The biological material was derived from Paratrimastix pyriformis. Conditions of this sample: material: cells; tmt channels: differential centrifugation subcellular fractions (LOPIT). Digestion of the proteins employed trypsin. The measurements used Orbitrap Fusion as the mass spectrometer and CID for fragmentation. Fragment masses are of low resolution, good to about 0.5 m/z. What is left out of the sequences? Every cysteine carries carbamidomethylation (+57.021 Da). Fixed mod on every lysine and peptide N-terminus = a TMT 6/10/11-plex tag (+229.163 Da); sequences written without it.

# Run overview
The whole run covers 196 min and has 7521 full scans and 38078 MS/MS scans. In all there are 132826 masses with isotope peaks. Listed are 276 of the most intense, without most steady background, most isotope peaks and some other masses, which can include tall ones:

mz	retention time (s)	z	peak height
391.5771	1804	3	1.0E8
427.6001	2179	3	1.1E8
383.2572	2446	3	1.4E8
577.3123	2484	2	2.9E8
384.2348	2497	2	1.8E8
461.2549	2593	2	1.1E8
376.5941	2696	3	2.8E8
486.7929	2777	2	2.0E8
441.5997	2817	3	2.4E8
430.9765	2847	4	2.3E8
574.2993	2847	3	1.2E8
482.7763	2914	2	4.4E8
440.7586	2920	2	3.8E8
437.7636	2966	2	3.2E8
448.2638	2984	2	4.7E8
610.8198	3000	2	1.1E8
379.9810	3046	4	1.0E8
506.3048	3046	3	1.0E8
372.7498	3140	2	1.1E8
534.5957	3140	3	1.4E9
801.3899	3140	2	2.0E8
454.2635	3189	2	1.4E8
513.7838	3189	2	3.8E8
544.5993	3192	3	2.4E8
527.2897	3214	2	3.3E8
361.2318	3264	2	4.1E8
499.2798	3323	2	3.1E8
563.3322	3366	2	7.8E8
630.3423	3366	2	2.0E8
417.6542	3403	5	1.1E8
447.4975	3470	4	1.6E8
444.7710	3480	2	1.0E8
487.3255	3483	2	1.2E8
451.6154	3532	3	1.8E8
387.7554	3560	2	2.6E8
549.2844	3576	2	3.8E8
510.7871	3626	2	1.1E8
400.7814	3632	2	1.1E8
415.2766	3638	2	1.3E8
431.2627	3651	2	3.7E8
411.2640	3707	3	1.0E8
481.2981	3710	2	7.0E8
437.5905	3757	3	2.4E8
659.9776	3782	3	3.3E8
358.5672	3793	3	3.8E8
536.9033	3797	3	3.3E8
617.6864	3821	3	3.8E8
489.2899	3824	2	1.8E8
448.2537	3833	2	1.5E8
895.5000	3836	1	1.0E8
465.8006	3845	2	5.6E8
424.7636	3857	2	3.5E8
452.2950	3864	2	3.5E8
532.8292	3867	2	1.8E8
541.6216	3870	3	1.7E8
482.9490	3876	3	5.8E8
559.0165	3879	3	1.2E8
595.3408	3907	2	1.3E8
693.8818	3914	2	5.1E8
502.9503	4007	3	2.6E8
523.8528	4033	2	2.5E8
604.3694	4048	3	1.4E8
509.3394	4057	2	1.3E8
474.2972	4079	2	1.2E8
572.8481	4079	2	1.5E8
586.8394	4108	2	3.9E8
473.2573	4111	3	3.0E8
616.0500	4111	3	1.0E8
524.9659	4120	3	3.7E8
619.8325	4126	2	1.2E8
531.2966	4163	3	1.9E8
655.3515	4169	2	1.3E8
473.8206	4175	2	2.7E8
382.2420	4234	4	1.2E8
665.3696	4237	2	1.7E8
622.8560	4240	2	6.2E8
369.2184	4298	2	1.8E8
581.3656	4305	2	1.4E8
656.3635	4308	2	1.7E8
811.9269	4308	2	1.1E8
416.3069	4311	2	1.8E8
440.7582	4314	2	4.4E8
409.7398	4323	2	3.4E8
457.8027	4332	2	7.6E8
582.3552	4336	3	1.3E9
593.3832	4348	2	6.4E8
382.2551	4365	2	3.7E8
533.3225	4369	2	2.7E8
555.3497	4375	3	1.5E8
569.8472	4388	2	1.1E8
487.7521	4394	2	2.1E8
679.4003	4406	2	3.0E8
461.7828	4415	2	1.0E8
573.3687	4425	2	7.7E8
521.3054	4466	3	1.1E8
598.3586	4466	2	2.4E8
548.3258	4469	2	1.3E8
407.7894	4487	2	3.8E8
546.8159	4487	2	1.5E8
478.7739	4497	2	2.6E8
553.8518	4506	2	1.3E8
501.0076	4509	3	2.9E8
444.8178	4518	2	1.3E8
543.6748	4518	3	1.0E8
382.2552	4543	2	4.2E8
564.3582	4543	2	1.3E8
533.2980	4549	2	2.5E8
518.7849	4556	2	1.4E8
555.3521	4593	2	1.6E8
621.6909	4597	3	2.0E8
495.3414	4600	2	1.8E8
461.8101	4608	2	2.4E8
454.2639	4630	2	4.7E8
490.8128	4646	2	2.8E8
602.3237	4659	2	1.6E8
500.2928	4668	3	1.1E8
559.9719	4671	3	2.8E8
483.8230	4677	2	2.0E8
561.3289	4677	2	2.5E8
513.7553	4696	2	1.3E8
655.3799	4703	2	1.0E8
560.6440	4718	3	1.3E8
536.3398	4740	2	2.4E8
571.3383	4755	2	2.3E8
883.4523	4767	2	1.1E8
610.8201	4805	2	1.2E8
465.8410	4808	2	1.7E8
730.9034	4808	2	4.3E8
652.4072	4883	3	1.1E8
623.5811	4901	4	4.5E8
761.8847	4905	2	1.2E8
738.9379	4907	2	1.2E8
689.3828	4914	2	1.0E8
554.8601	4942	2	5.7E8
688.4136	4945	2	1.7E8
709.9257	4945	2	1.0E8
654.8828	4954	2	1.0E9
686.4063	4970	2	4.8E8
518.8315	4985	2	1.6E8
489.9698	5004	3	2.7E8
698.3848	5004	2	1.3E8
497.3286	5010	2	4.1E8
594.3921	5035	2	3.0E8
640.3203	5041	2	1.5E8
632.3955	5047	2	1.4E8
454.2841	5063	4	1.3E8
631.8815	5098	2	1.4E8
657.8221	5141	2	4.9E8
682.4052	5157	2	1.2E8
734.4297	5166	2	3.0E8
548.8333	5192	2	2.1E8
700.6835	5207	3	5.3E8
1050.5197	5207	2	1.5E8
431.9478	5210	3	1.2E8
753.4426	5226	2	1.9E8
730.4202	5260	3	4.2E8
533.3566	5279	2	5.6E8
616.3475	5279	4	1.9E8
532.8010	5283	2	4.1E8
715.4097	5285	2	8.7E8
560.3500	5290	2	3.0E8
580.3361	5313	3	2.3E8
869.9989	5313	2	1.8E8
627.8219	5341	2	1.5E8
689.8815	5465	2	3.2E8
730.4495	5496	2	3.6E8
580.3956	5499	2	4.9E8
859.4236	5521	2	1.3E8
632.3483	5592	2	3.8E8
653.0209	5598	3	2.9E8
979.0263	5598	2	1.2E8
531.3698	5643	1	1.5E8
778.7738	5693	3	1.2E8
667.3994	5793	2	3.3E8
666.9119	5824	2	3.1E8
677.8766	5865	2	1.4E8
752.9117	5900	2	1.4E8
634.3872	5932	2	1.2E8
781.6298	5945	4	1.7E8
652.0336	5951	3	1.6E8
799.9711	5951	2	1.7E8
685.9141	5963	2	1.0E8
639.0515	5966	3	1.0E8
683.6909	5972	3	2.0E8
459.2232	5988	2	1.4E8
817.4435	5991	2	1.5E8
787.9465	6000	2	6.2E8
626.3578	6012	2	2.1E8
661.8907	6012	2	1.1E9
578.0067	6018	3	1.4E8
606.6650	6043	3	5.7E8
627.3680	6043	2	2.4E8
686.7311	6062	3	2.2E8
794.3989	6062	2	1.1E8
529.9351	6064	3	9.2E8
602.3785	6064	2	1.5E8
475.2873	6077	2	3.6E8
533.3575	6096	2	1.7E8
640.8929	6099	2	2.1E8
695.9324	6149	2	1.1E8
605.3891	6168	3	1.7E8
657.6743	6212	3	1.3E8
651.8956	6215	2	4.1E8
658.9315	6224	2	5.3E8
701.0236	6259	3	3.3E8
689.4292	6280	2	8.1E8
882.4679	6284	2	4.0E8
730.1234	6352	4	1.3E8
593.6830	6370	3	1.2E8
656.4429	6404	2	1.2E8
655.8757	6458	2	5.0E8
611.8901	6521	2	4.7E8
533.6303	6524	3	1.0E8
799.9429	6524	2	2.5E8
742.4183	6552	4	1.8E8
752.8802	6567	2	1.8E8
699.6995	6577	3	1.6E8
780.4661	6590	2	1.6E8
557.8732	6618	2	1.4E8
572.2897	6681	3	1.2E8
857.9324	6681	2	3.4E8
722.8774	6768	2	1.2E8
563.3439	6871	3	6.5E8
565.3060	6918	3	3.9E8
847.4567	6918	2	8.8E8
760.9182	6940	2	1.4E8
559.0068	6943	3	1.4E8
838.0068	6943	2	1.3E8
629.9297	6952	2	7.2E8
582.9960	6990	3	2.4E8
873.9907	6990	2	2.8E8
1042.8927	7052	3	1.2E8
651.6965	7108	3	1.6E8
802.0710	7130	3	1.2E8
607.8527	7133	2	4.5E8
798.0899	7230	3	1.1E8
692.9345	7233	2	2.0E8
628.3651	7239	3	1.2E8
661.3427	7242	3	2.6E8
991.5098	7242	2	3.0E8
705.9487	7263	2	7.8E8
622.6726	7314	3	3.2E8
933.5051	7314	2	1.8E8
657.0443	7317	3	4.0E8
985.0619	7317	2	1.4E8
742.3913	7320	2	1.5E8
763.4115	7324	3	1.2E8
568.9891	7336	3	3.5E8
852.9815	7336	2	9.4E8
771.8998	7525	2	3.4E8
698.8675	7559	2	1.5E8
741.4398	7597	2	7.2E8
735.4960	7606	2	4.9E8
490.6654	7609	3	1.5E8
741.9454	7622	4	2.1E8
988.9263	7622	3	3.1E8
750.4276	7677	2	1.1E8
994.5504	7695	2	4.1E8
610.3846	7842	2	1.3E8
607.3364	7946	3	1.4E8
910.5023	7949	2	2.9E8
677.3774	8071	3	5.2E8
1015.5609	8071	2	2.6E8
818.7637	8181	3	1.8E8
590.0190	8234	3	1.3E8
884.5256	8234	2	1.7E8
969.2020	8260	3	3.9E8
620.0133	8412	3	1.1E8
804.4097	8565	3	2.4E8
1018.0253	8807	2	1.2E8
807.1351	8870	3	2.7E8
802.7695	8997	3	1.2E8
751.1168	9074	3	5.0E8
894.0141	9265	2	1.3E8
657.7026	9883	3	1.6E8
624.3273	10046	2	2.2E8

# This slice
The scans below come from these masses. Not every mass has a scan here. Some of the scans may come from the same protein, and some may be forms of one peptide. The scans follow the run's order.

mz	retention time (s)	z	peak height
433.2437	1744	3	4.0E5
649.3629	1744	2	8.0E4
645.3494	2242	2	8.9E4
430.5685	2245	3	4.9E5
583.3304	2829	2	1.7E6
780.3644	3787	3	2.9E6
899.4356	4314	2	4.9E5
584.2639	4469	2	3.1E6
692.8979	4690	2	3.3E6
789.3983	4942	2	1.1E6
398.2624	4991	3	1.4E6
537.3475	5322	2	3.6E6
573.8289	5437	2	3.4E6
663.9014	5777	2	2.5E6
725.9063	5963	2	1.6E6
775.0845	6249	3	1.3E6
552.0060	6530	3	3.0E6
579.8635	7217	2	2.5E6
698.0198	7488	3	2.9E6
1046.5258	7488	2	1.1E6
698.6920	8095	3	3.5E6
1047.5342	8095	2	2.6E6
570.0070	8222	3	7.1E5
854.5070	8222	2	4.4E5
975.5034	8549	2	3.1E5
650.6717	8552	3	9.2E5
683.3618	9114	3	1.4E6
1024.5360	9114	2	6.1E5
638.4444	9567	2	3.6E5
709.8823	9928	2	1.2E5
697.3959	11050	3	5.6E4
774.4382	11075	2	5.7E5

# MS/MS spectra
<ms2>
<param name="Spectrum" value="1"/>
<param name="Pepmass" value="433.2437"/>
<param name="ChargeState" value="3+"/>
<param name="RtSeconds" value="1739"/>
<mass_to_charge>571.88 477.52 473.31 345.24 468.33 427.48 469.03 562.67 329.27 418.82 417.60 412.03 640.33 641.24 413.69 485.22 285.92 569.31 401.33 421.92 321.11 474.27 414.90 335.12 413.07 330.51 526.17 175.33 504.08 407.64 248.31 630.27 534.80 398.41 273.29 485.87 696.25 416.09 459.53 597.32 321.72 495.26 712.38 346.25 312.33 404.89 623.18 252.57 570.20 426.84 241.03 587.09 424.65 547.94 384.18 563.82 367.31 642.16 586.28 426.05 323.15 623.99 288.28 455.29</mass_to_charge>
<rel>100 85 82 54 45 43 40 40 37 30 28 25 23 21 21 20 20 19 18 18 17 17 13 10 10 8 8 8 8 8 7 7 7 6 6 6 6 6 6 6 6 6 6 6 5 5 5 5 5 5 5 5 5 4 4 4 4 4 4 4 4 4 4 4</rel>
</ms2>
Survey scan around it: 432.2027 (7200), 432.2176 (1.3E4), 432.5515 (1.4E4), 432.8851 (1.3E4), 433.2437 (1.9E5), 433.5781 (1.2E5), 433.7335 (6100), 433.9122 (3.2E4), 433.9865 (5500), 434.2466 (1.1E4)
Possible identities:
1. DQPAATRPGR (0.99)
Explained peaks:
329.27: y3+
413.69: y8++
477.52: y9++
345.24: b1+
473.31: b2+
712.38: b5+
562.67: b9++
569.31: y5-NH3+
455.29: b2-H2O+
468.33: y4-NH3+ or y9-H2O++
485.22: b7++ or y4+
427.48: precursor-H2O+++
474.27: b2+ M+1

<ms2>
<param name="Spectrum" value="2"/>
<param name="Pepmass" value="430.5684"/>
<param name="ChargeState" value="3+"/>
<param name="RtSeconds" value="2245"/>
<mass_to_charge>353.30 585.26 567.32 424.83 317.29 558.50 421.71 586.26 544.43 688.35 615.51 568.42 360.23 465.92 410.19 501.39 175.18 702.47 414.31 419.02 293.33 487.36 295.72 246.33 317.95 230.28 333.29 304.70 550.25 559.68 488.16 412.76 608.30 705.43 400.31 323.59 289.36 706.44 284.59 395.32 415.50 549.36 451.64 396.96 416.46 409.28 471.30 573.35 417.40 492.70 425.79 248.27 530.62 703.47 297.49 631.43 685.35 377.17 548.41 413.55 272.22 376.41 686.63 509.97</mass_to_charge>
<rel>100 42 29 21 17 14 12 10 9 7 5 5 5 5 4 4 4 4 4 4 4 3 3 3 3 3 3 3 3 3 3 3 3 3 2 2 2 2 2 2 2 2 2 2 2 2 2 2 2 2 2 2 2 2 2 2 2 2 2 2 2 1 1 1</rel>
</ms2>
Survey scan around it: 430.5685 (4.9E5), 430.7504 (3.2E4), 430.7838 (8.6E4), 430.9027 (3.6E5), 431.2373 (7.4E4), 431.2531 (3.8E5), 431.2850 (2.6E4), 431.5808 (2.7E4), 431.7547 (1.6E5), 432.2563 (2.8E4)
Possible identities:
1. FGRDPQANR (0.95)
Explained peaks:
175.18: y1+
360.23: y3+
585.26: y5+
293.33: y5++
705.43: b4+
353.30: b4++
465.92: b6++
501.39: b7++
558.50: b8++
424.83: precursor-H2O+++
586.26: y5+ M+1

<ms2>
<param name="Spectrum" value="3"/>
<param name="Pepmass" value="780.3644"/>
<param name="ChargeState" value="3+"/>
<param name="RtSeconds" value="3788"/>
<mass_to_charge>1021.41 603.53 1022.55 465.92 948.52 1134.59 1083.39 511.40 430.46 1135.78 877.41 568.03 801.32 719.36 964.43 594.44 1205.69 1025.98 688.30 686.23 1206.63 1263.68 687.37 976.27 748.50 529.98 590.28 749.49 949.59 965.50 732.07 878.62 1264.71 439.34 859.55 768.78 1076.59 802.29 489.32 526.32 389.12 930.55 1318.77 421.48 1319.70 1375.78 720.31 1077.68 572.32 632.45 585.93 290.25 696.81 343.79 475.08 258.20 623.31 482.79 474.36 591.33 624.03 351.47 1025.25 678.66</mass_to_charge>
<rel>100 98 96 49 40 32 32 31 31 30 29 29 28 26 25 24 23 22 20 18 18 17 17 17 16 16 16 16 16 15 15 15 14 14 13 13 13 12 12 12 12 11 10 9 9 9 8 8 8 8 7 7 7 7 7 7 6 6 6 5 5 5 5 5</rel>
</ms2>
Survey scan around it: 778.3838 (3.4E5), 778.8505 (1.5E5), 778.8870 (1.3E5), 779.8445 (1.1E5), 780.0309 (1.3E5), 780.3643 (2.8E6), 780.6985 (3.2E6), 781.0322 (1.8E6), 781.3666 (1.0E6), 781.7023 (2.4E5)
Possible identities:
1. STATEGTAQEIGYDCHVDR (0.99)
Explained peaks:
290.25: y2+
389.12: y3+
526.32: y4+
686.23: y5+
343.79: y5++
801.32: y6+
964.43: y7+
482.79: y7++
1021.41: y8+
511.40: y8++
1134.59: y9+
568.03: y9++
1263.68: y10+
632.45: y10++
732.07: y12++
489.32: b3+
590.28: b4+
719.36: b5+
877.41: b7+
439.34: b7++
948.52: b8+
1076.59: b9+
1205.69: b10+
603.53: b10++
1318.77: b11+
1375.78: b12+
688.30: b12++
976.27: b16++
1083.39: b18++
623.31: y10-H2O++
572.32: b4-H2O+
930.55: b8-H2O+
529.98: b9-H2O++
594.44: b10-H2O++
591.33: b4+ M+1
720.31: b5+ M+1
802.29: y6+ M+1
949.59: b8+ M+1
965.50: y7+ M+1
1077.68: b9+ M+1
1206.63: b10+ M+1
1264.71: y10+ M+1
1319.70: b11+ M+1

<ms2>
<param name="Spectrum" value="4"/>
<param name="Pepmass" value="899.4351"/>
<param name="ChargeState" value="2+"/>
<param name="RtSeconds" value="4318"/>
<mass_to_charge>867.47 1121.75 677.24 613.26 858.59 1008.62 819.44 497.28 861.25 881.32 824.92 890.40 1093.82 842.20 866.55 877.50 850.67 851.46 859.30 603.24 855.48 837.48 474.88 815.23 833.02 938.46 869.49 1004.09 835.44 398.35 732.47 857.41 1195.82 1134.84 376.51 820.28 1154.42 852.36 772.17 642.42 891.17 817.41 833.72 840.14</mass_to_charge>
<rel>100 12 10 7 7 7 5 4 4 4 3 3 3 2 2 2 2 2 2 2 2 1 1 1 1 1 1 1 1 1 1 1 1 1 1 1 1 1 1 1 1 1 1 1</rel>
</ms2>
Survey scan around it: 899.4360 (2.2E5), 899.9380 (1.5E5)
Possible identities:
1. ASSQEEFIPGSM(ox)NR (0.90)
Explained peaks:
677.24: y6+
861.25: b6+
1008.62: b7+
1121.75: b8+
890.40: precursor-H2O++

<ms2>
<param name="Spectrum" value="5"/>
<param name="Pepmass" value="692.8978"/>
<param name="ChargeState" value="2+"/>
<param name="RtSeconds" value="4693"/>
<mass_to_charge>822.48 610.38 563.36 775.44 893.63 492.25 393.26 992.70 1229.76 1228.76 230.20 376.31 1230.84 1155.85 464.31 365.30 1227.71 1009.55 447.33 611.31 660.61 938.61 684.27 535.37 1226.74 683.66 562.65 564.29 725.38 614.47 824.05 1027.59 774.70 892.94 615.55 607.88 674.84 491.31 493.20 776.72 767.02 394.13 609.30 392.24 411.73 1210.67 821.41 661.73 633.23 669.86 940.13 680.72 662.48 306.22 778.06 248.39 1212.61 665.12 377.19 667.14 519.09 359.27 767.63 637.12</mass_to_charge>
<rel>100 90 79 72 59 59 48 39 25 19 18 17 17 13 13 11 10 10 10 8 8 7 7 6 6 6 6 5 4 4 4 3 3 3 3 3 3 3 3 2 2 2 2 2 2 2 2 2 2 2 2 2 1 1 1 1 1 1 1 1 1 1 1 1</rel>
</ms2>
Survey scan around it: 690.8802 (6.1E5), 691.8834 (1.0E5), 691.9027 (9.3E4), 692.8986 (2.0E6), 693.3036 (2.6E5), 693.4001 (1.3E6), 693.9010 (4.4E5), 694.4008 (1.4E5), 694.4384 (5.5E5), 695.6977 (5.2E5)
Possible identities:
1. YVAPDYAK (0.99)
Explained peaks:
376.31: y1+
447.33: y2+
610.38: y3+
725.38: y4+
822.48: y5+
893.63: y6+
992.70: y7+
393.26: b1+
492.25: b2+
563.36: b3+
660.61: b4+
775.44: b5+
938.61: b6+
1009.55: b7+
365.30: a1+
464.31: a2+
535.37: a3+
377.19: y1+ M+1
394.13: b1+ M+1
493.20: b2+ M+1
564.29: b3+ M+1
611.31: y3+ M+1
661.73: b4+ M+1

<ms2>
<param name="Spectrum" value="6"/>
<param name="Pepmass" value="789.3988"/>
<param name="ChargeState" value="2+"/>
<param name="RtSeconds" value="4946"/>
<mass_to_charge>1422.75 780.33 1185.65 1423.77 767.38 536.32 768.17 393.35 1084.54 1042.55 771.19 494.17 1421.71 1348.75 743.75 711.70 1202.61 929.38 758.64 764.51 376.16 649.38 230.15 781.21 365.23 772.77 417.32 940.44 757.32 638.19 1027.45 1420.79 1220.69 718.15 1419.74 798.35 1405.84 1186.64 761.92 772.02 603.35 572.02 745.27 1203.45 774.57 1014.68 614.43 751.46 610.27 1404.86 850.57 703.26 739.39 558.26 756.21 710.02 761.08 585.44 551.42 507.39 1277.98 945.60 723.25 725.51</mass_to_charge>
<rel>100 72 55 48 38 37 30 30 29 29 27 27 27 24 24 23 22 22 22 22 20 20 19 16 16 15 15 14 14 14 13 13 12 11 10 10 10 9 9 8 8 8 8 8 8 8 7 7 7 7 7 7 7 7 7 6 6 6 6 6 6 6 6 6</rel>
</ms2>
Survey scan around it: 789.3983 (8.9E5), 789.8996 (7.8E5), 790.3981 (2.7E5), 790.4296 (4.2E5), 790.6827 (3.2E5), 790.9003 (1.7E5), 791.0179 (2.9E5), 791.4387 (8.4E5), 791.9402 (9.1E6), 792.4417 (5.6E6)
Possible identities:
1. YTGSCMLCK (0.99)
Explained peaks:
376.16: y1+
536.32: y2+
649.38: y3+
940.44: y5+
1027.45: y6+
1084.54: y7+
1185.65: y8+
393.35: b1+
494.17: b2+
551.42: b3+
638.19: b4+
798.35: b5+
929.38: b6+
1042.55: b7+
1202.61: b8+
365.23: a1+
610.27: a4+
1186.64: y8+ M+1
1203.45: b8+ M+1

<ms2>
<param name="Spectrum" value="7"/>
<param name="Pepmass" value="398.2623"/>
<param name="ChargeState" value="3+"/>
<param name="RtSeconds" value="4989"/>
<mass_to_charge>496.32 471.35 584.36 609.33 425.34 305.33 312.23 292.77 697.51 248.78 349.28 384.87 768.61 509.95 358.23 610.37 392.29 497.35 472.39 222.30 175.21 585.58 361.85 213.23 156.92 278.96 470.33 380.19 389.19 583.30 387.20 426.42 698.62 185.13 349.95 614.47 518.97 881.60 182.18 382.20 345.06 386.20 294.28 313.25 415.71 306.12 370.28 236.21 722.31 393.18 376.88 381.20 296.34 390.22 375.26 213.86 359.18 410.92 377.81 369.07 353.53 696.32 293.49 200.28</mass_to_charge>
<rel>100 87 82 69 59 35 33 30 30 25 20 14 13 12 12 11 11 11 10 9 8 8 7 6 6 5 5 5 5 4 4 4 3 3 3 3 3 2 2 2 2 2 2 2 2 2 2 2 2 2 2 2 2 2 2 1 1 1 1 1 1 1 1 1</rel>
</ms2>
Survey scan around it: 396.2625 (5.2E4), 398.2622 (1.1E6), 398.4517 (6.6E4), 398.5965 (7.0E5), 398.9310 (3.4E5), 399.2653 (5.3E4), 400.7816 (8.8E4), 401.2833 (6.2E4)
Possible identities:
1. QILLALHR (0.99)
Explained peaks:
175.21: y1+
312.23: y2+
425.34: y3+
213.23: y3++
496.32: y4+
248.78: y4++
609.33: y5+
305.33: y5++
361.85: y6++
358.23: b1+
471.35: b2+
584.36: b3+
292.77: b3++
697.51: b4+
349.28: b4++
768.61: b5+
384.87: b5++
881.60: b6+
509.95: b7++
294.28: y2-H2O+
392.29: precursor-H2O+++
359.18: b1+ M+1
426.42: y3+ M+1
472.39: b2+ M+1
497.35: y4+ M+1
610.37: y5+ M+1
698.62: b4+ M+1

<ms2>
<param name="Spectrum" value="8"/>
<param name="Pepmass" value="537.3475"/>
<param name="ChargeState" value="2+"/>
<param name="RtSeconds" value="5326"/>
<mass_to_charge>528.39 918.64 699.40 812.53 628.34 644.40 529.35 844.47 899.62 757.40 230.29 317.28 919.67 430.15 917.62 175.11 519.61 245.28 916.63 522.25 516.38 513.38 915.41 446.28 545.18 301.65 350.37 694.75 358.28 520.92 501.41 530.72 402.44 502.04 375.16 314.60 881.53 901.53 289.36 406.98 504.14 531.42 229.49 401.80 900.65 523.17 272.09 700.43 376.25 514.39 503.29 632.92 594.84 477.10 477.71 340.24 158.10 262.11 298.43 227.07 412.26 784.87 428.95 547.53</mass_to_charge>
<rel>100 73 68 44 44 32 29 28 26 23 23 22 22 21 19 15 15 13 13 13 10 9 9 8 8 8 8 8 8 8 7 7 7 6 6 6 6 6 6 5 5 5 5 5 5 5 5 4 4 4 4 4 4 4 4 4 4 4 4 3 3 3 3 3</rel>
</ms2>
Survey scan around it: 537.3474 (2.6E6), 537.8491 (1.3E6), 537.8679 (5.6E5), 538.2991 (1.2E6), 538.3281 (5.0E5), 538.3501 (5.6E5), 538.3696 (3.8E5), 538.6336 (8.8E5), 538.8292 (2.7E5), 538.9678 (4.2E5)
Possible identities:
1. SIVVALSR (0.99)
Explained peaks:
175.11: y1+
262.11: y2+
375.16: y3+
446.28: y4+
545.18: y5+
644.40: y6+
757.40: y7+
317.28: b1+
430.15: b2+
628.34: b4+
699.40: b5+
812.53: b6+
899.62: b7+
158.10: y1-NH3+
358.28: y3-NH3+
412.26: b2-H2O+
881.53: b7-H2O+
501.41: a3+
528.39: precursor-H2O++
700.43: b5+ M+1
900.65: b7+ M+1

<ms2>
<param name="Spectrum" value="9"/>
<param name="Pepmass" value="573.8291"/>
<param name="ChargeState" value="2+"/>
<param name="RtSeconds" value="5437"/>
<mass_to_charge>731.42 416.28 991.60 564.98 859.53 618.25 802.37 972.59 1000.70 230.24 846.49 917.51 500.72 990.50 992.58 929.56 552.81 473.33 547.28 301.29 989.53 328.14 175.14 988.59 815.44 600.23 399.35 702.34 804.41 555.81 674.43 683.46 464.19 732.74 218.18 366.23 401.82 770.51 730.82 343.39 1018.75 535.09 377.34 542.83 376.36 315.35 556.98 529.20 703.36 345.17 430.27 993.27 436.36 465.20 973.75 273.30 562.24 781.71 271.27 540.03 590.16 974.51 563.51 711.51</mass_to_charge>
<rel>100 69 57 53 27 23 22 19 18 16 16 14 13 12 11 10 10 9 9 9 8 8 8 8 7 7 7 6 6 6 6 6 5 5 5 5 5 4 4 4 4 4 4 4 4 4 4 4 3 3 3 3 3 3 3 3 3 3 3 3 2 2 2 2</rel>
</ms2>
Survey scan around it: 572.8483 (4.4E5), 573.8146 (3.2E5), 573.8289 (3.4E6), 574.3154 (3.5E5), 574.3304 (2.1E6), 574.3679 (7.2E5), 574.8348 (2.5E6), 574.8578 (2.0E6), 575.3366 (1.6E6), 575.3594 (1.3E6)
Possible identities:
1. ADMAIAGLR (0.99)
Explained peaks:
175.14: y1+
345.17: y3+
731.42: y7+
846.49: y8+
301.29: b1+
547.28: b3+
618.25: b4+
802.37: b6+
859.53: b7+
972.59: b8+
271.27: y2-NH3+
328.14: y3-NH3+
529.20: b3-H2O+
600.23: b4-H2O+
273.30: a1+
416.28: y4+ or b2+
564.98: precursor-H2O++
973.75: b8+ M+1

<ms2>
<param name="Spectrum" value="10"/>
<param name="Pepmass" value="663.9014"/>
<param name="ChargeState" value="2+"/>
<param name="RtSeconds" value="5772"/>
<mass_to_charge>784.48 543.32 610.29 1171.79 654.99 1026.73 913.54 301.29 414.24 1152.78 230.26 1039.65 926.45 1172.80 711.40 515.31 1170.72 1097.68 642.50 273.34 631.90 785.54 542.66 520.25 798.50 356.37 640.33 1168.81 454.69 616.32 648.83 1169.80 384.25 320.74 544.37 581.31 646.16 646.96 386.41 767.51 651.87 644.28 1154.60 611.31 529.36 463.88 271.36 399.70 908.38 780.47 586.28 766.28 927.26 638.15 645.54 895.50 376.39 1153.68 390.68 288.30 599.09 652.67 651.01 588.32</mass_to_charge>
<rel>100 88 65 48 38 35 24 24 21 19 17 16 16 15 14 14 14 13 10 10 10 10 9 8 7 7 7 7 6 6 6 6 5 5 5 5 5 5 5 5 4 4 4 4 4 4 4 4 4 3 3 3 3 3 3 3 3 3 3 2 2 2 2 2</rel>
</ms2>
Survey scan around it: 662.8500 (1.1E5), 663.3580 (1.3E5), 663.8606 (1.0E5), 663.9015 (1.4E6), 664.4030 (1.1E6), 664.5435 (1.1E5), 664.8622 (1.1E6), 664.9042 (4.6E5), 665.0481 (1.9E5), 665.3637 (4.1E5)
Possible identities:
1. ALEPASQLLR (0.99)
Explained peaks:
288.30: y2+
529.36: y4+
616.32: y5+
784.48: y7+
913.54: y8+
1026.73: y9+
301.29: b1+
414.24: b2+
543.32: b3+
640.33: b4+
711.40: b5+
798.50: b6+
926.45: b7+
1039.65: b8+
1152.78: b9+
767.51: y7-NH3+
895.50: y8-H2O+
780.47: b6-H2O+
273.34: a1+
386.41: a2+
515.31: a3+
654.99: precursor-H2O++
544.37: b3+ M+1
785.54: y7+ M+1
927.26: b7+ M+1
1153.68: b9+ M+1

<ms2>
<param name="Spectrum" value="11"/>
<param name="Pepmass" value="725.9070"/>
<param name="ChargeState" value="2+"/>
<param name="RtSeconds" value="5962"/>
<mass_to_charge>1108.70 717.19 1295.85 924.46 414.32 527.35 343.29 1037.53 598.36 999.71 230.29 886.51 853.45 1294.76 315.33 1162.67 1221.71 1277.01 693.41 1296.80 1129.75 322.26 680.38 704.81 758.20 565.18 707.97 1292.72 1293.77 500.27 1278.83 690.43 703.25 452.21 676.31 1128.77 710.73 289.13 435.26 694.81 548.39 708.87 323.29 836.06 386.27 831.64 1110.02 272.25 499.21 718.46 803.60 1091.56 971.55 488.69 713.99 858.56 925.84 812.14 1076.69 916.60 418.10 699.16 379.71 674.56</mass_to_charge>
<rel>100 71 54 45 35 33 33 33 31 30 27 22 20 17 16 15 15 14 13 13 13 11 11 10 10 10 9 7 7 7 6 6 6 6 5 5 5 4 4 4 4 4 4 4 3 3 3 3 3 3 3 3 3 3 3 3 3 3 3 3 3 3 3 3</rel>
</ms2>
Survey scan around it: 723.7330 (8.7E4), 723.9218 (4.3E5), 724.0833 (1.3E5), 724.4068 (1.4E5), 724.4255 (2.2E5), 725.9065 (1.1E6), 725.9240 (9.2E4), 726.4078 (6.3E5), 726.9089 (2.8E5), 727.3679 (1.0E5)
Possible identities:
1. IALACQLYNR (0.99)
Explained peaks:
289.13: y2+
452.21: y3+
565.18: y4+
693.41: y5+
853.45: y6+
924.46: y7+
1037.53: y8+
1108.70: y9+
343.29: b1+
414.32: b2+
527.35: b3+
598.36: b4+
886.51: b6+
999.71: b7+
1162.67: b8+
272.25: y2-NH3+
435.26: y3-NH3+
548.39: y4-NH3+
676.31: y5-NH3+
1091.56: y9-NH3+
315.33: a1+
386.27: a2+
858.56: a6+
717.19: precursor-H2O++

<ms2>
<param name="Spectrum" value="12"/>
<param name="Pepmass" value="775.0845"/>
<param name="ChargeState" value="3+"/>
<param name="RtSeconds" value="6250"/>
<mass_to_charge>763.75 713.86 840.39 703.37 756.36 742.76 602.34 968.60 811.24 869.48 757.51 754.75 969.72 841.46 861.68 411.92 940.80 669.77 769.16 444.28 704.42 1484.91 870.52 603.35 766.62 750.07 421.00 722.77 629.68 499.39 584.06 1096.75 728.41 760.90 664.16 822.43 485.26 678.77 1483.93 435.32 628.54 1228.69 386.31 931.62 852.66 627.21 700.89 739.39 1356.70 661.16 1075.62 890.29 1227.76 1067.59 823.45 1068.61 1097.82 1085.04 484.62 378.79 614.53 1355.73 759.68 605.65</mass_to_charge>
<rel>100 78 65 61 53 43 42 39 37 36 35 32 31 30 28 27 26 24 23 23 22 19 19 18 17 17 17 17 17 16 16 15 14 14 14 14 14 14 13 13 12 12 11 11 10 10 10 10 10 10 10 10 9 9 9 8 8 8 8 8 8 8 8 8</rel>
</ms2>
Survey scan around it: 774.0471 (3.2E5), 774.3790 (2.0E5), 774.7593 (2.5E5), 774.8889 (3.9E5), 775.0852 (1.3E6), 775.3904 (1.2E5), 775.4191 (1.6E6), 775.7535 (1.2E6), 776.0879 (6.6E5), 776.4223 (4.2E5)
Possible identities:
1. GVLQELVQCNIHTGTPTAR (0.99)
Explained peaks:
444.28: y4+
602.34: y6+
703.37: y7+
840.39: y8+
1067.59: y10+
614.53: y11++
1355.73: y12+
678.77: y12++
386.31: b2+
499.39: b3+
756.36: b5+
869.48: b6+
968.60: b7+
1096.75: b8+
1483.93: b11+
742.76: b11++
811.24: b12++
861.68: b13++
890.29: b14++
940.80: b15++
822.43: y8-H2O+
739.39: b5-NH3+
931.62: b15-H2O++
769.16: precursor-H2O+++
603.35: y6+ M+1
704.42: y7+ M+1
841.46: y8+ M+1
870.52: b6+ M+1
1097.82: b8+ M+1

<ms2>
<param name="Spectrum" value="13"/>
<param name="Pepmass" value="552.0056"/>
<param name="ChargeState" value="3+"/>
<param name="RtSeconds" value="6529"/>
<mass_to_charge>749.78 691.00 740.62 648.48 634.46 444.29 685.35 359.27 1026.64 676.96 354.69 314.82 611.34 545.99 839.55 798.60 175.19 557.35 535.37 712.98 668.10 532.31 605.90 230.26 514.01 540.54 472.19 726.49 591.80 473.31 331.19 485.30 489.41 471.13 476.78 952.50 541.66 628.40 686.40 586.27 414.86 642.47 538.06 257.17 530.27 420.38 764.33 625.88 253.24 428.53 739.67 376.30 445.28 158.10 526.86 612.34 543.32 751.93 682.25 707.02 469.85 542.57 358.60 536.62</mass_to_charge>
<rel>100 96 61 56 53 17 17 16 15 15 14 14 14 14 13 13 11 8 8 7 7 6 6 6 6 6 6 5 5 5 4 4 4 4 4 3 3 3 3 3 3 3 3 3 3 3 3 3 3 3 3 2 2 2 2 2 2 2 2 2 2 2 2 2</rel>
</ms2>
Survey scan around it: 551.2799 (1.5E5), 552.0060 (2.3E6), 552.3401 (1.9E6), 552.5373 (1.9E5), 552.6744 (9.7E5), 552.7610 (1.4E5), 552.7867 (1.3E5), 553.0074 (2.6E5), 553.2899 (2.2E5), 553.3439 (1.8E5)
Possible identities:
1. ELRPMLQLGLVR (0.99)
Explained peaks:
175.19: y1+
444.29: y4+
557.35: y5+
685.35: y6+
798.60: y7+
1026.64: y9+
514.01: y9++
648.48: y11++
359.27: b1+
628.40: b3+
314.82: b3++
485.30: b6++
605.90: b8++
634.46: b9++
691.00: b10++
740.62: b11++
158.10: y1-NH3+
257.17: y2-NH3+
611.34: b3-NH3+
839.55: b5-NH3+
331.19: a1+
545.99: precursor-H2O+++
445.28: y4+ M+1
612.34: b3-NH3+ M+1
686.40: y6+ M+1

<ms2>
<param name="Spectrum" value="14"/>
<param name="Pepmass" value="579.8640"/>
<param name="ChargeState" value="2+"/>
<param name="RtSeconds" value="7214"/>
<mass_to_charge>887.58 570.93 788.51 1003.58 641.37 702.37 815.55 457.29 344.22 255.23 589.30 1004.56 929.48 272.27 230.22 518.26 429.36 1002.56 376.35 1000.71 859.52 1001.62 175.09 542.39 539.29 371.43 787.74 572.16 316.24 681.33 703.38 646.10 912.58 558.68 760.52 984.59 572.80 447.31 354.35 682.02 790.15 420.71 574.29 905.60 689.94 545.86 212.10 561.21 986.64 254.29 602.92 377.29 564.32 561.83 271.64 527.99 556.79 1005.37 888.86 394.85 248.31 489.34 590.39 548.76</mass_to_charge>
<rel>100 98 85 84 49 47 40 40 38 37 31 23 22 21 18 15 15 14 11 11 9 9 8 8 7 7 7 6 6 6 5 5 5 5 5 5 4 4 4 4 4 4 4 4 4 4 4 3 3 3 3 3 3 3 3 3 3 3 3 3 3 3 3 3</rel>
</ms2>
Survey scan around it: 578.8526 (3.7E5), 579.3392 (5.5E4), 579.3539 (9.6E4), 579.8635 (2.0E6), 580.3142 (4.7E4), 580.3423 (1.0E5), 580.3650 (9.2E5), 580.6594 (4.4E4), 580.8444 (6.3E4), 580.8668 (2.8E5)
Possible identities:
1. NLLAFVPR (0.99)
Explained peaks:
175.09: y1+
272.27: y2+
518.26: y4+
589.30: y5+
702.37: y6+
815.55: y7+
344.22: b1+
457.29: b2+
641.37: b4+
788.51: b5+
887.58: b6+
984.59: b7+
316.24: a1+
429.36: a2+
542.39: a3+
760.52: a5+
859.52: a6+
570.93: precursor-H2O++
590.39: y5+ M+1
703.38: y6+ M+1

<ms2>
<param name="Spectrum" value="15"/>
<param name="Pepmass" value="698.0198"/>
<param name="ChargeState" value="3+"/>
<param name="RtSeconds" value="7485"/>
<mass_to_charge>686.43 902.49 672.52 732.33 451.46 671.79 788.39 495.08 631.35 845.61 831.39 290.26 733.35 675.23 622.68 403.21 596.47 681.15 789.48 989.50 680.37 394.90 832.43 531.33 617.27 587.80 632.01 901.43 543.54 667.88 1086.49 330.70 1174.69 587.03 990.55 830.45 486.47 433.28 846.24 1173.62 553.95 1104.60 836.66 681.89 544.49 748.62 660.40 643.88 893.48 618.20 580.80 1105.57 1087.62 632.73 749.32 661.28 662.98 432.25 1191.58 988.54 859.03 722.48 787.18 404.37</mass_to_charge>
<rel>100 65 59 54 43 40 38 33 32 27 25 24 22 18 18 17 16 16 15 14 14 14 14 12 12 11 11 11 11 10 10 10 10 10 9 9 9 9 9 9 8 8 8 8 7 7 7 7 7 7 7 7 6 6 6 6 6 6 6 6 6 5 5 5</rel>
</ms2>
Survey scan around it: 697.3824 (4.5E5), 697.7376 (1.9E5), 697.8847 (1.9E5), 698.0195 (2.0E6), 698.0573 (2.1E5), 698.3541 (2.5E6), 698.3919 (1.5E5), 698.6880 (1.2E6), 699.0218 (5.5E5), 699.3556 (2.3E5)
Possible identities:
1. AMVEQLSDGTVDDVLDR (0.99)
Explained peaks:
290.26: y2+
403.21: y3+
617.27: y5+
732.33: y6+
831.39: y7+
989.50: y9+
495.08: y9++
1104.60: y10+
1191.58: y11+
596.47: y11++
432.25: b2+
531.33: b3+
660.40: b4+
788.39: b5+
901.43: b6+
451.46: b6++
988.54: b7+
580.80: b9++
631.35: b10++
681.15: b11++
845.61: b14++
643.88: y12-H2O++
671.79: b11-H2O++
1086.49: y10-H2O+ or b8-NH3+
404.37: y3+ M+1
733.35: y6+ M+1
789.48: b5+ M+1
832.43: y7+ M+1
990.55: y9+ M+1
1105.57: y10+ M+1

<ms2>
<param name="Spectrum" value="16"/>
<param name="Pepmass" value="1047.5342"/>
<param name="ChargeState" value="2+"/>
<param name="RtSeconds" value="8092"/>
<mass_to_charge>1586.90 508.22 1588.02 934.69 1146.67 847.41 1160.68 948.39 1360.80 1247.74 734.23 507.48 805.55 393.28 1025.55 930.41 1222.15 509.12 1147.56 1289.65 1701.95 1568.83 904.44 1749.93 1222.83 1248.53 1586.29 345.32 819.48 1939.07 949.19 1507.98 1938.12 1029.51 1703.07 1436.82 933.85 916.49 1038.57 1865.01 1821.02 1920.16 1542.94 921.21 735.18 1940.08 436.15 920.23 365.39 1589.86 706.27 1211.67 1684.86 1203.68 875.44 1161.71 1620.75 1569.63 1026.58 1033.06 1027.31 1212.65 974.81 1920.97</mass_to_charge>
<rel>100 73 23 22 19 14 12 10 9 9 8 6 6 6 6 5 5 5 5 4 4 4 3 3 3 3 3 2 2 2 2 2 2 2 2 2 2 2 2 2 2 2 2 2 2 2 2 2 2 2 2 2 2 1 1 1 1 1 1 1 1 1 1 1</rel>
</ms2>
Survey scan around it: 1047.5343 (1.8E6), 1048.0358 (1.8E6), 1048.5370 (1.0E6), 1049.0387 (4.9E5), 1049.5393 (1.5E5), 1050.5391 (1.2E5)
Possible identities:
1. YDPELTPDEFALEAVR (0.99)
Explained peaks:
345.32: y3+
805.55: y7+
934.69: y8+
1146.67: y10+
1247.74: y11+
1360.80: y12+
1586.90: y14+
1701.95: y15+
393.28: b1+
508.22: b2+
847.41: b5+
948.39: b6+
1160.68: b8+
1289.65: b9+
1436.82: b10+
1507.98: b11+
1749.93: b13+
1568.83: y14-H2O+
819.48: a5+
509.12: b2+ M+1
949.19: b6+ M+1
1147.56: y10+ M+1
1161.71: b8+ M+1
1569.63: y14-H2O+ M+1
1588.02: y14+ M+1
1703.07: y15+ M+1

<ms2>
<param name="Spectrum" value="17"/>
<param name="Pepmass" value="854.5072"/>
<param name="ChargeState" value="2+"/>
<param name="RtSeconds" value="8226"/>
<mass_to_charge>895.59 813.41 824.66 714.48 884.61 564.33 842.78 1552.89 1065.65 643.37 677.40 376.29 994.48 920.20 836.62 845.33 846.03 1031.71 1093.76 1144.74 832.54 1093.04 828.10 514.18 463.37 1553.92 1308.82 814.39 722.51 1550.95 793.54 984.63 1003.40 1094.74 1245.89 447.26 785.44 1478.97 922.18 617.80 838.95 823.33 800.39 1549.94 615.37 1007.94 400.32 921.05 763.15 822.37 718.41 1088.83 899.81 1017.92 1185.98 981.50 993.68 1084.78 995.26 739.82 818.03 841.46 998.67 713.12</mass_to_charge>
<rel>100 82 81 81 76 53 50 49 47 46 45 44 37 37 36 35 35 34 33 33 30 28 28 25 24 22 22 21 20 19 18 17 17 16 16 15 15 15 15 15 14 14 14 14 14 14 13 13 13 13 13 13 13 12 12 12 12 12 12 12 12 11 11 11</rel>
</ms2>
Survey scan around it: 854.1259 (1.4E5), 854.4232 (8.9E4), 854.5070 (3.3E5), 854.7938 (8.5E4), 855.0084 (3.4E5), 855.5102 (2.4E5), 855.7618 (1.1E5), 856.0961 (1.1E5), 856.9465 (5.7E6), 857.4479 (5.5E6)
Possible identities:
1. GLNEAVAFLTSK (0.99)
Explained peaks:
376.29: y1+
463.37: y2+
564.33: y3+
677.40: y4+
824.66: y5+
895.59: y6+
994.48: y7+
1065.65: y8+
1308.82: y10+
400.32: b2+
514.18: b3+
643.37: b4+
714.48: b5+
813.41: b6+
884.61: b7+
1031.71: b8+
1144.74: b9+
1245.89: b10+
615.37: a4+
845.33: precursor-H2O++
814.39: b6+ M+1

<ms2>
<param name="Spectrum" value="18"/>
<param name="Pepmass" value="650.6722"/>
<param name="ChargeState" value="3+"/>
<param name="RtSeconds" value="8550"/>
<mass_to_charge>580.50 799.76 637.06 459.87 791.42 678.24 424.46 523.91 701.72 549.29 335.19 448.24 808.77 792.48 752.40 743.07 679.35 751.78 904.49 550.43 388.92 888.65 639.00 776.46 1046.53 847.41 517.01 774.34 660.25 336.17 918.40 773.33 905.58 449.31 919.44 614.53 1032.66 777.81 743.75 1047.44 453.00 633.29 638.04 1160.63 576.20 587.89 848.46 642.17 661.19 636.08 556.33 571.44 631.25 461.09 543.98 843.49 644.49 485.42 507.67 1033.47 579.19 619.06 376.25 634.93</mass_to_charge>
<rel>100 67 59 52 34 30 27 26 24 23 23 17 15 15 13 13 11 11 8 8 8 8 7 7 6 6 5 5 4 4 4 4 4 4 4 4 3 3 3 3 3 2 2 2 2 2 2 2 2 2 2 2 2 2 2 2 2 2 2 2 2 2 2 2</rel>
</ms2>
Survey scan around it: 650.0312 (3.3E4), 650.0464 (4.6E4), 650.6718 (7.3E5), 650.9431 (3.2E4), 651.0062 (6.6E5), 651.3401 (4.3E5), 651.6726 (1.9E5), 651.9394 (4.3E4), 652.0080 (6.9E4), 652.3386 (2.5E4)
Possible identities:
1. SVCAEAAQLIETLCR (0.99)
Explained peaks:
335.19: y2+
448.24: y3+
549.29: y4+
678.24: y5+
791.42: y6+
904.49: y7+
453.00: y7++
1032.66: y8+
517.01: y8++
587.89: y10++
576.20: b3+
776.46: b5+
847.41: b6+
424.46: b6++
918.40: b7+
459.87: b7++
1046.53: b8+
523.91: b8++
580.50: b9++
637.06: b10++
701.72: b11++
751.78: b12++
888.65: b14++
660.25: y5-H2O+
773.33: y6-H2O+
743.07: b12-H2O++
799.76: b13-H2O++
449.31: y3+ M+1
550.43: y4+ M+1
661.19: y5-H2O+ M+1
679.35: y5+ M+1
792.48: y6+ M+1
848.46: b6+ M+1
905.58: y7+ M+1
1033.47: y8+ M+1
1047.44: b8+ M+1

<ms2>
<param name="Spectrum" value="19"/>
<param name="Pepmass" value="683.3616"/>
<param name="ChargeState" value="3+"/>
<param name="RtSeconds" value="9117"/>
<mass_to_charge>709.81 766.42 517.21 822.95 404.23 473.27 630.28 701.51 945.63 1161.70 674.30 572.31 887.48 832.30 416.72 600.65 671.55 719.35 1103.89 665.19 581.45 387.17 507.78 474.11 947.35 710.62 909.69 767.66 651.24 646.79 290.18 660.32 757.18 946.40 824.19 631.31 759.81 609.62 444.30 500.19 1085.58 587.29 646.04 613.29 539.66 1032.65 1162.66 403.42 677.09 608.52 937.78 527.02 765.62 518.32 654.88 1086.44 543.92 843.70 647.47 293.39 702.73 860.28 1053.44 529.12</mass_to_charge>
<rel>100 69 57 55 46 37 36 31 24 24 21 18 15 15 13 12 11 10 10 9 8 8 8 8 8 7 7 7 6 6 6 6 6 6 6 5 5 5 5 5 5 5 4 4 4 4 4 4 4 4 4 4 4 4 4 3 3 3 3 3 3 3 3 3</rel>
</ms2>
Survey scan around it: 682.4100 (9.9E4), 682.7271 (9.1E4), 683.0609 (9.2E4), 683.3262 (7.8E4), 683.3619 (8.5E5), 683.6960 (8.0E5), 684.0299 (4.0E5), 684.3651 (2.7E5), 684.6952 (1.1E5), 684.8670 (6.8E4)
Possible identities:
1. TEMQLLSEWALLNDR (0.99)
Explained peaks:
290.18: y2+
404.23: y3+
517.21: y4+
630.28: y5+
701.51: y6+
887.48: y7+
444.30: y7++
719.35: b4+
832.30: b5+
416.72: b5++
945.63: b6+
473.27: b6++
1032.65: b7+
1161.70: b8+
581.45: b8++
674.30: b9++
709.81: b10++
766.42: b11++
822.95: b12++
387.17: y3-NH3+
572.31: b8-H2O++
665.19: y11++ or b9-H2O++
518.32: y4+ M+1
631.31: y5+ M+1
1162.66: b8+ M+1

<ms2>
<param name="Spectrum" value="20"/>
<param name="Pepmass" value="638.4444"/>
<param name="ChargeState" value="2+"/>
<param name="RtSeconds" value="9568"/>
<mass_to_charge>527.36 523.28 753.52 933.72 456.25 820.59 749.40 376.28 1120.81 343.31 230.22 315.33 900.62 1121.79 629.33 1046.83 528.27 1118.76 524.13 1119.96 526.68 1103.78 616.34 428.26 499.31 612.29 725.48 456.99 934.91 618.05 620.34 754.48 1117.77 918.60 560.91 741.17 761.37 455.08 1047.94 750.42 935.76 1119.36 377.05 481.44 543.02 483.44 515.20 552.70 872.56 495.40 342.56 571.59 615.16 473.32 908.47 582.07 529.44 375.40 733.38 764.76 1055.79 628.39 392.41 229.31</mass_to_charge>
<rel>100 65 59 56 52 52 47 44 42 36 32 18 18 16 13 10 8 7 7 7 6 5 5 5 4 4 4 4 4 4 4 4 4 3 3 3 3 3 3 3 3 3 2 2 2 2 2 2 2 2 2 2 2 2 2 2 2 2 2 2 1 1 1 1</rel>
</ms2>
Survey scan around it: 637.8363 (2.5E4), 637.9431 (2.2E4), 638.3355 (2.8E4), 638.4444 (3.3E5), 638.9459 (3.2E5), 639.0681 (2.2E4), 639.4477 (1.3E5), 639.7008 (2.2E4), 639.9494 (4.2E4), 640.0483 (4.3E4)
Possible identities:
1. LLALLFK (0.95)
Explained peaks:
376.28: y1+
523.28: y2+
749.40: y4+
820.59: y5+
933.72: y6+
343.31: b1+
456.25: b2+
527.36: b3+
753.52: b5+
900.62: b6+
315.33: a1+
428.26: a2+
499.31: a3+
725.48: a5+
629.33: precursor-H2O++
524.13: y2+ M+1
528.27: b3+ M+1
750.42: y4+ M+1
754.48: b5+ M+1
934.91: y6+ M+1

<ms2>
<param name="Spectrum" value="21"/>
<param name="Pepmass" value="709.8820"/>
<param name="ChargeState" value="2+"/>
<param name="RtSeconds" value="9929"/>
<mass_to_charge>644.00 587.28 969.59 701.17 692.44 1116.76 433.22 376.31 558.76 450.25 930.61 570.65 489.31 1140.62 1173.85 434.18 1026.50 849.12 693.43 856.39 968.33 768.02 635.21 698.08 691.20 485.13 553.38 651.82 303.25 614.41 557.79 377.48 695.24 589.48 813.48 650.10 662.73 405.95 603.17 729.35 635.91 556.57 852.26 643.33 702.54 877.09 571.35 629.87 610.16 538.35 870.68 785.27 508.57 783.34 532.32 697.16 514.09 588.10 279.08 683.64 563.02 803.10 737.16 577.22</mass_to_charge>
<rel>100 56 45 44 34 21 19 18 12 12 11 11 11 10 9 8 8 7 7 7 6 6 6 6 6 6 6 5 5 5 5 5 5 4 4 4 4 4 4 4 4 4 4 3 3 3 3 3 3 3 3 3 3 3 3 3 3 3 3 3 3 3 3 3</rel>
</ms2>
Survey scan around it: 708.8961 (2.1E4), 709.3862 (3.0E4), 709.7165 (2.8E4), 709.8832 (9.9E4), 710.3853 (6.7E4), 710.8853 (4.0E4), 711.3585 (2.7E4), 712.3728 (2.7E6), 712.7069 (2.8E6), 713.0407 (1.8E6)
Possible identities:
1. FTSYAGLFGLN (0.99)
Explained peaks:
303.25: y3+
856.39: b6+
969.59: b7+
1116.76: b8+
1173.85: b9+
433.22: y4-NH3+
450.25: y4+ or a2+
701.17: precursor-H2O++

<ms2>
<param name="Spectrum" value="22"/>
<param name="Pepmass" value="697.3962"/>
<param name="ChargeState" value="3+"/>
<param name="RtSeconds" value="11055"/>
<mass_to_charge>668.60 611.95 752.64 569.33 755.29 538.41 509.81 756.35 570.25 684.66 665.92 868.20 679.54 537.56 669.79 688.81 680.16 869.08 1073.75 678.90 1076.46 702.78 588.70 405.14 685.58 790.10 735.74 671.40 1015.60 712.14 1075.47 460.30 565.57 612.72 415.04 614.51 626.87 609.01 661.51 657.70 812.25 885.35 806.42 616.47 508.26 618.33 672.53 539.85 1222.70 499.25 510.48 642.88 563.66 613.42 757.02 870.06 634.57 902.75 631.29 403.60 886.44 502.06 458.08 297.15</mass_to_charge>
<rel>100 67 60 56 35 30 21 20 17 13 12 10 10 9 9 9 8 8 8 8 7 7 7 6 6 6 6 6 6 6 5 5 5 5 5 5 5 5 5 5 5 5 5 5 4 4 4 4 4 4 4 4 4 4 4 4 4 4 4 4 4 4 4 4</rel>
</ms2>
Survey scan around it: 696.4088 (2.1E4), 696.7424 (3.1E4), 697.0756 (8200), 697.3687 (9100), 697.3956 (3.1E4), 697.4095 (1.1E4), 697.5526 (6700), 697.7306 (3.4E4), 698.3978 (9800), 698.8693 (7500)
Possible identities:
1. ACVDMLVGFLSVPAILR (0.90)
Explained peaks:
569.33: y5+
755.29: y7+
1015.60: y9+
508.26: y9++
642.88: y12++
509.81: b7++
1075.47: b8+
538.41: b8++
1222.70: b9+
611.95: b9++
752.64: b12-H2O++
668.60: b10++ or y6+
570.25: y5+ M+1
756.35: y7+ M+1

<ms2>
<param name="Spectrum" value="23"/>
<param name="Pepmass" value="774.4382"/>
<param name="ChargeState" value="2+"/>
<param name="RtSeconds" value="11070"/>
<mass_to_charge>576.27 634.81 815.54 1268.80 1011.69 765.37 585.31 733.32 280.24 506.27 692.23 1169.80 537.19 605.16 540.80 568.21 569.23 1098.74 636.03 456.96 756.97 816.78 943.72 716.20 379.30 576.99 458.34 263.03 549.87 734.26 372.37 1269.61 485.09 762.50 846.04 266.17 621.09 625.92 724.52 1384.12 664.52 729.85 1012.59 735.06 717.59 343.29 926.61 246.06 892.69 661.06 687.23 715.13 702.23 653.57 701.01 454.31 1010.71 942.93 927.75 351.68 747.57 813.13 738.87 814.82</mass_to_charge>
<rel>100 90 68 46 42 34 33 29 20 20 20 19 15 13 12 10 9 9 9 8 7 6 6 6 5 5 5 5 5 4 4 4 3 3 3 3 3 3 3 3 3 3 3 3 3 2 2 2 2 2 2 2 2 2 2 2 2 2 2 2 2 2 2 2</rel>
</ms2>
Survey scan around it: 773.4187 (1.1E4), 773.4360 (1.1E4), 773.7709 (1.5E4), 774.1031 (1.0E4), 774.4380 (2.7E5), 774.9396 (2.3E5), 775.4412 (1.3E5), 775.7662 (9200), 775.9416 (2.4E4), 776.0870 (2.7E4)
Possible identities:
1. IDFPLPVSAVNF (0.99)
Explained peaks:
280.24: y2+
379.30: y3+
537.19: y5+
733.32: y7+
943.72: y9+
343.29: b1+
458.34: b2+
605.16: b3+
815.54: b5+
1011.69: b7+
1098.74: b8+
1169.80: b9+
1268.80: b10+
926.61: y9-NH3+
765.37: precursor-H2O++
734.26: y7+ M+1
1012.59: b7+ M+1
1269.61: b10+ M+1

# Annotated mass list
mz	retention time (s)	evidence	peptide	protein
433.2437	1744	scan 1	DQPAATRPGR	Auxin transport protein BIG (A0ABQ8UET3)
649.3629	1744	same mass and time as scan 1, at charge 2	DQPAATRPGR	Auxin transport protein BIG (A0ABQ8UET3)
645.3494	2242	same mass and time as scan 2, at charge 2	FGRDPQANR	YjjI family glycine radical enzyme (A0ABQ8UL40)
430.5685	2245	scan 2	FGRDPQANR	YjjI family glycine radical enzyme (A0ABQ8UL40)
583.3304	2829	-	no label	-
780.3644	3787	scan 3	STATEGTAQEIGYDCHVDR	Auxin transport protein BIG (A0ABQ8UET3)
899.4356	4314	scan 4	ASSQEEFIPGSM(ox)NR	Auxin transport protein BIG (A0ABQ8UET3)
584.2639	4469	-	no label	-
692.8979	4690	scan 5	YVAPDYAK	YjjI family glycine radical enzyme (A0ABQ8UL40)
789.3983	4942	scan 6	YTGSCMLCK	Auxin transport protein BIG (A0ABQ8UET3)
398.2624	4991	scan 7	QILLALHR	Auxin transport protein BIG (A0ABQ8UET3)
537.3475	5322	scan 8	SIVVALSR	Auxin transport protein BIG (A0ABQ8UET3)
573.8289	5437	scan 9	ADMAIAGLR	Auxin transport protein BIG (A0ABQ8UET3)
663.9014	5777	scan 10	ALEPASQLLR	Auxin transport protein BIG (A0ABQ8UET3)
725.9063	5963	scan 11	IALACQLYNR	Auxin transport protein BIG (A0ABQ8UET3)
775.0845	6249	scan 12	GVLQELVQCNIHTGTPTAR	Auxin transport protein BIG (A0ABQ8UET3)
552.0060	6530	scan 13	ELRPMLQLGLVR	Auxin transport protein BIG (A0ABQ8UET3)
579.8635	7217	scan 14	NLLAFVPR	Auxin transport protein BIG (A0ABQ8UET3)
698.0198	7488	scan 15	AMVEQLSDGTVDDVLDR	YjjI family glycine radical enzyme (A0ABQ8UL40)
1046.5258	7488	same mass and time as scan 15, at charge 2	AMVEQLSDGTVDDVLDR	YjjI family glycine radical enzyme (A0ABQ8UL40)
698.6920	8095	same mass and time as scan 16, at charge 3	YDPELTPDEFALEAVR	YjjI family glycine radical enzyme (A0ABQ8UL40)
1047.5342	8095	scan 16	YDPELTPDEFALEAVR	YjjI family glycine radical enzyme (A0ABQ8UL40)
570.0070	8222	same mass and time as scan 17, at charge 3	GLNEAVAFLTSK	YjjI family glycine radical enzyme (A0ABQ8UL40)
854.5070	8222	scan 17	GLNEAVAFLTSK	YjjI family glycine radical enzyme (A0ABQ8UL40)
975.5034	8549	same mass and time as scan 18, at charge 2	SVCAEAAQLIETLCR	Auxin transport protein BIG (A0ABQ8UET3)
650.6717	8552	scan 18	SVCAEAAQLIETLCR	Auxin transport protein BIG (A0ABQ8UET3)
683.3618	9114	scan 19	TEMQLLSEWALLNDR	Auxin transport protein BIG (A0ABQ8UET3)
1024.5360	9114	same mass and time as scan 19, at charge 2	TEMQLLSEWALLNDR	Auxin transport protein BIG (A0ABQ8UET3)
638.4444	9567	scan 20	LLALLFK	Auxin transport protein BIG (A0ABQ8UET3)
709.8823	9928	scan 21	FTSYAGLFGLN	YjjI family glycine radical enzyme (A0ABQ8UL40)
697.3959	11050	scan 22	ACVDMLVGFLSVPAILR	Auxin transport protein BIG (A0ABQ8UET3)
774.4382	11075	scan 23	IDFPLPVSAVNF	Auxin transport protein BIG (A0ABQ8UET3)

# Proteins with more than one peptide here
- Scans 1, 3, 4, 6, 7, 8, 9, 10, 11, 12, 13, 14, 18, 19, 20, 22 and 23: 17 peptides of Auxin transport protein BIG (PAPYR_8637, A0ABQ8UET3). These scans cover residues 96-105, 125-136, 679-687, 870-877, 1003-1012, 1271-1289, 1604-1610, 1705-1712, 1812-1820, 1877-1888, 2043-2052, 2134-2152, 2157-2164, 2199-2213, 2427-2441, 2527-2543 and 2641-2654 of its 2710 residues.
- Scans 2, 5, 15, 16, 17 and 21: 6 peptides of YjjI family glycine radical enzyme (PAPYR_3993, A0ABQ8UL40). These scans cover residues 90-97, 208-223, 299-315, 358-377 and 388-396 of its 560 residues.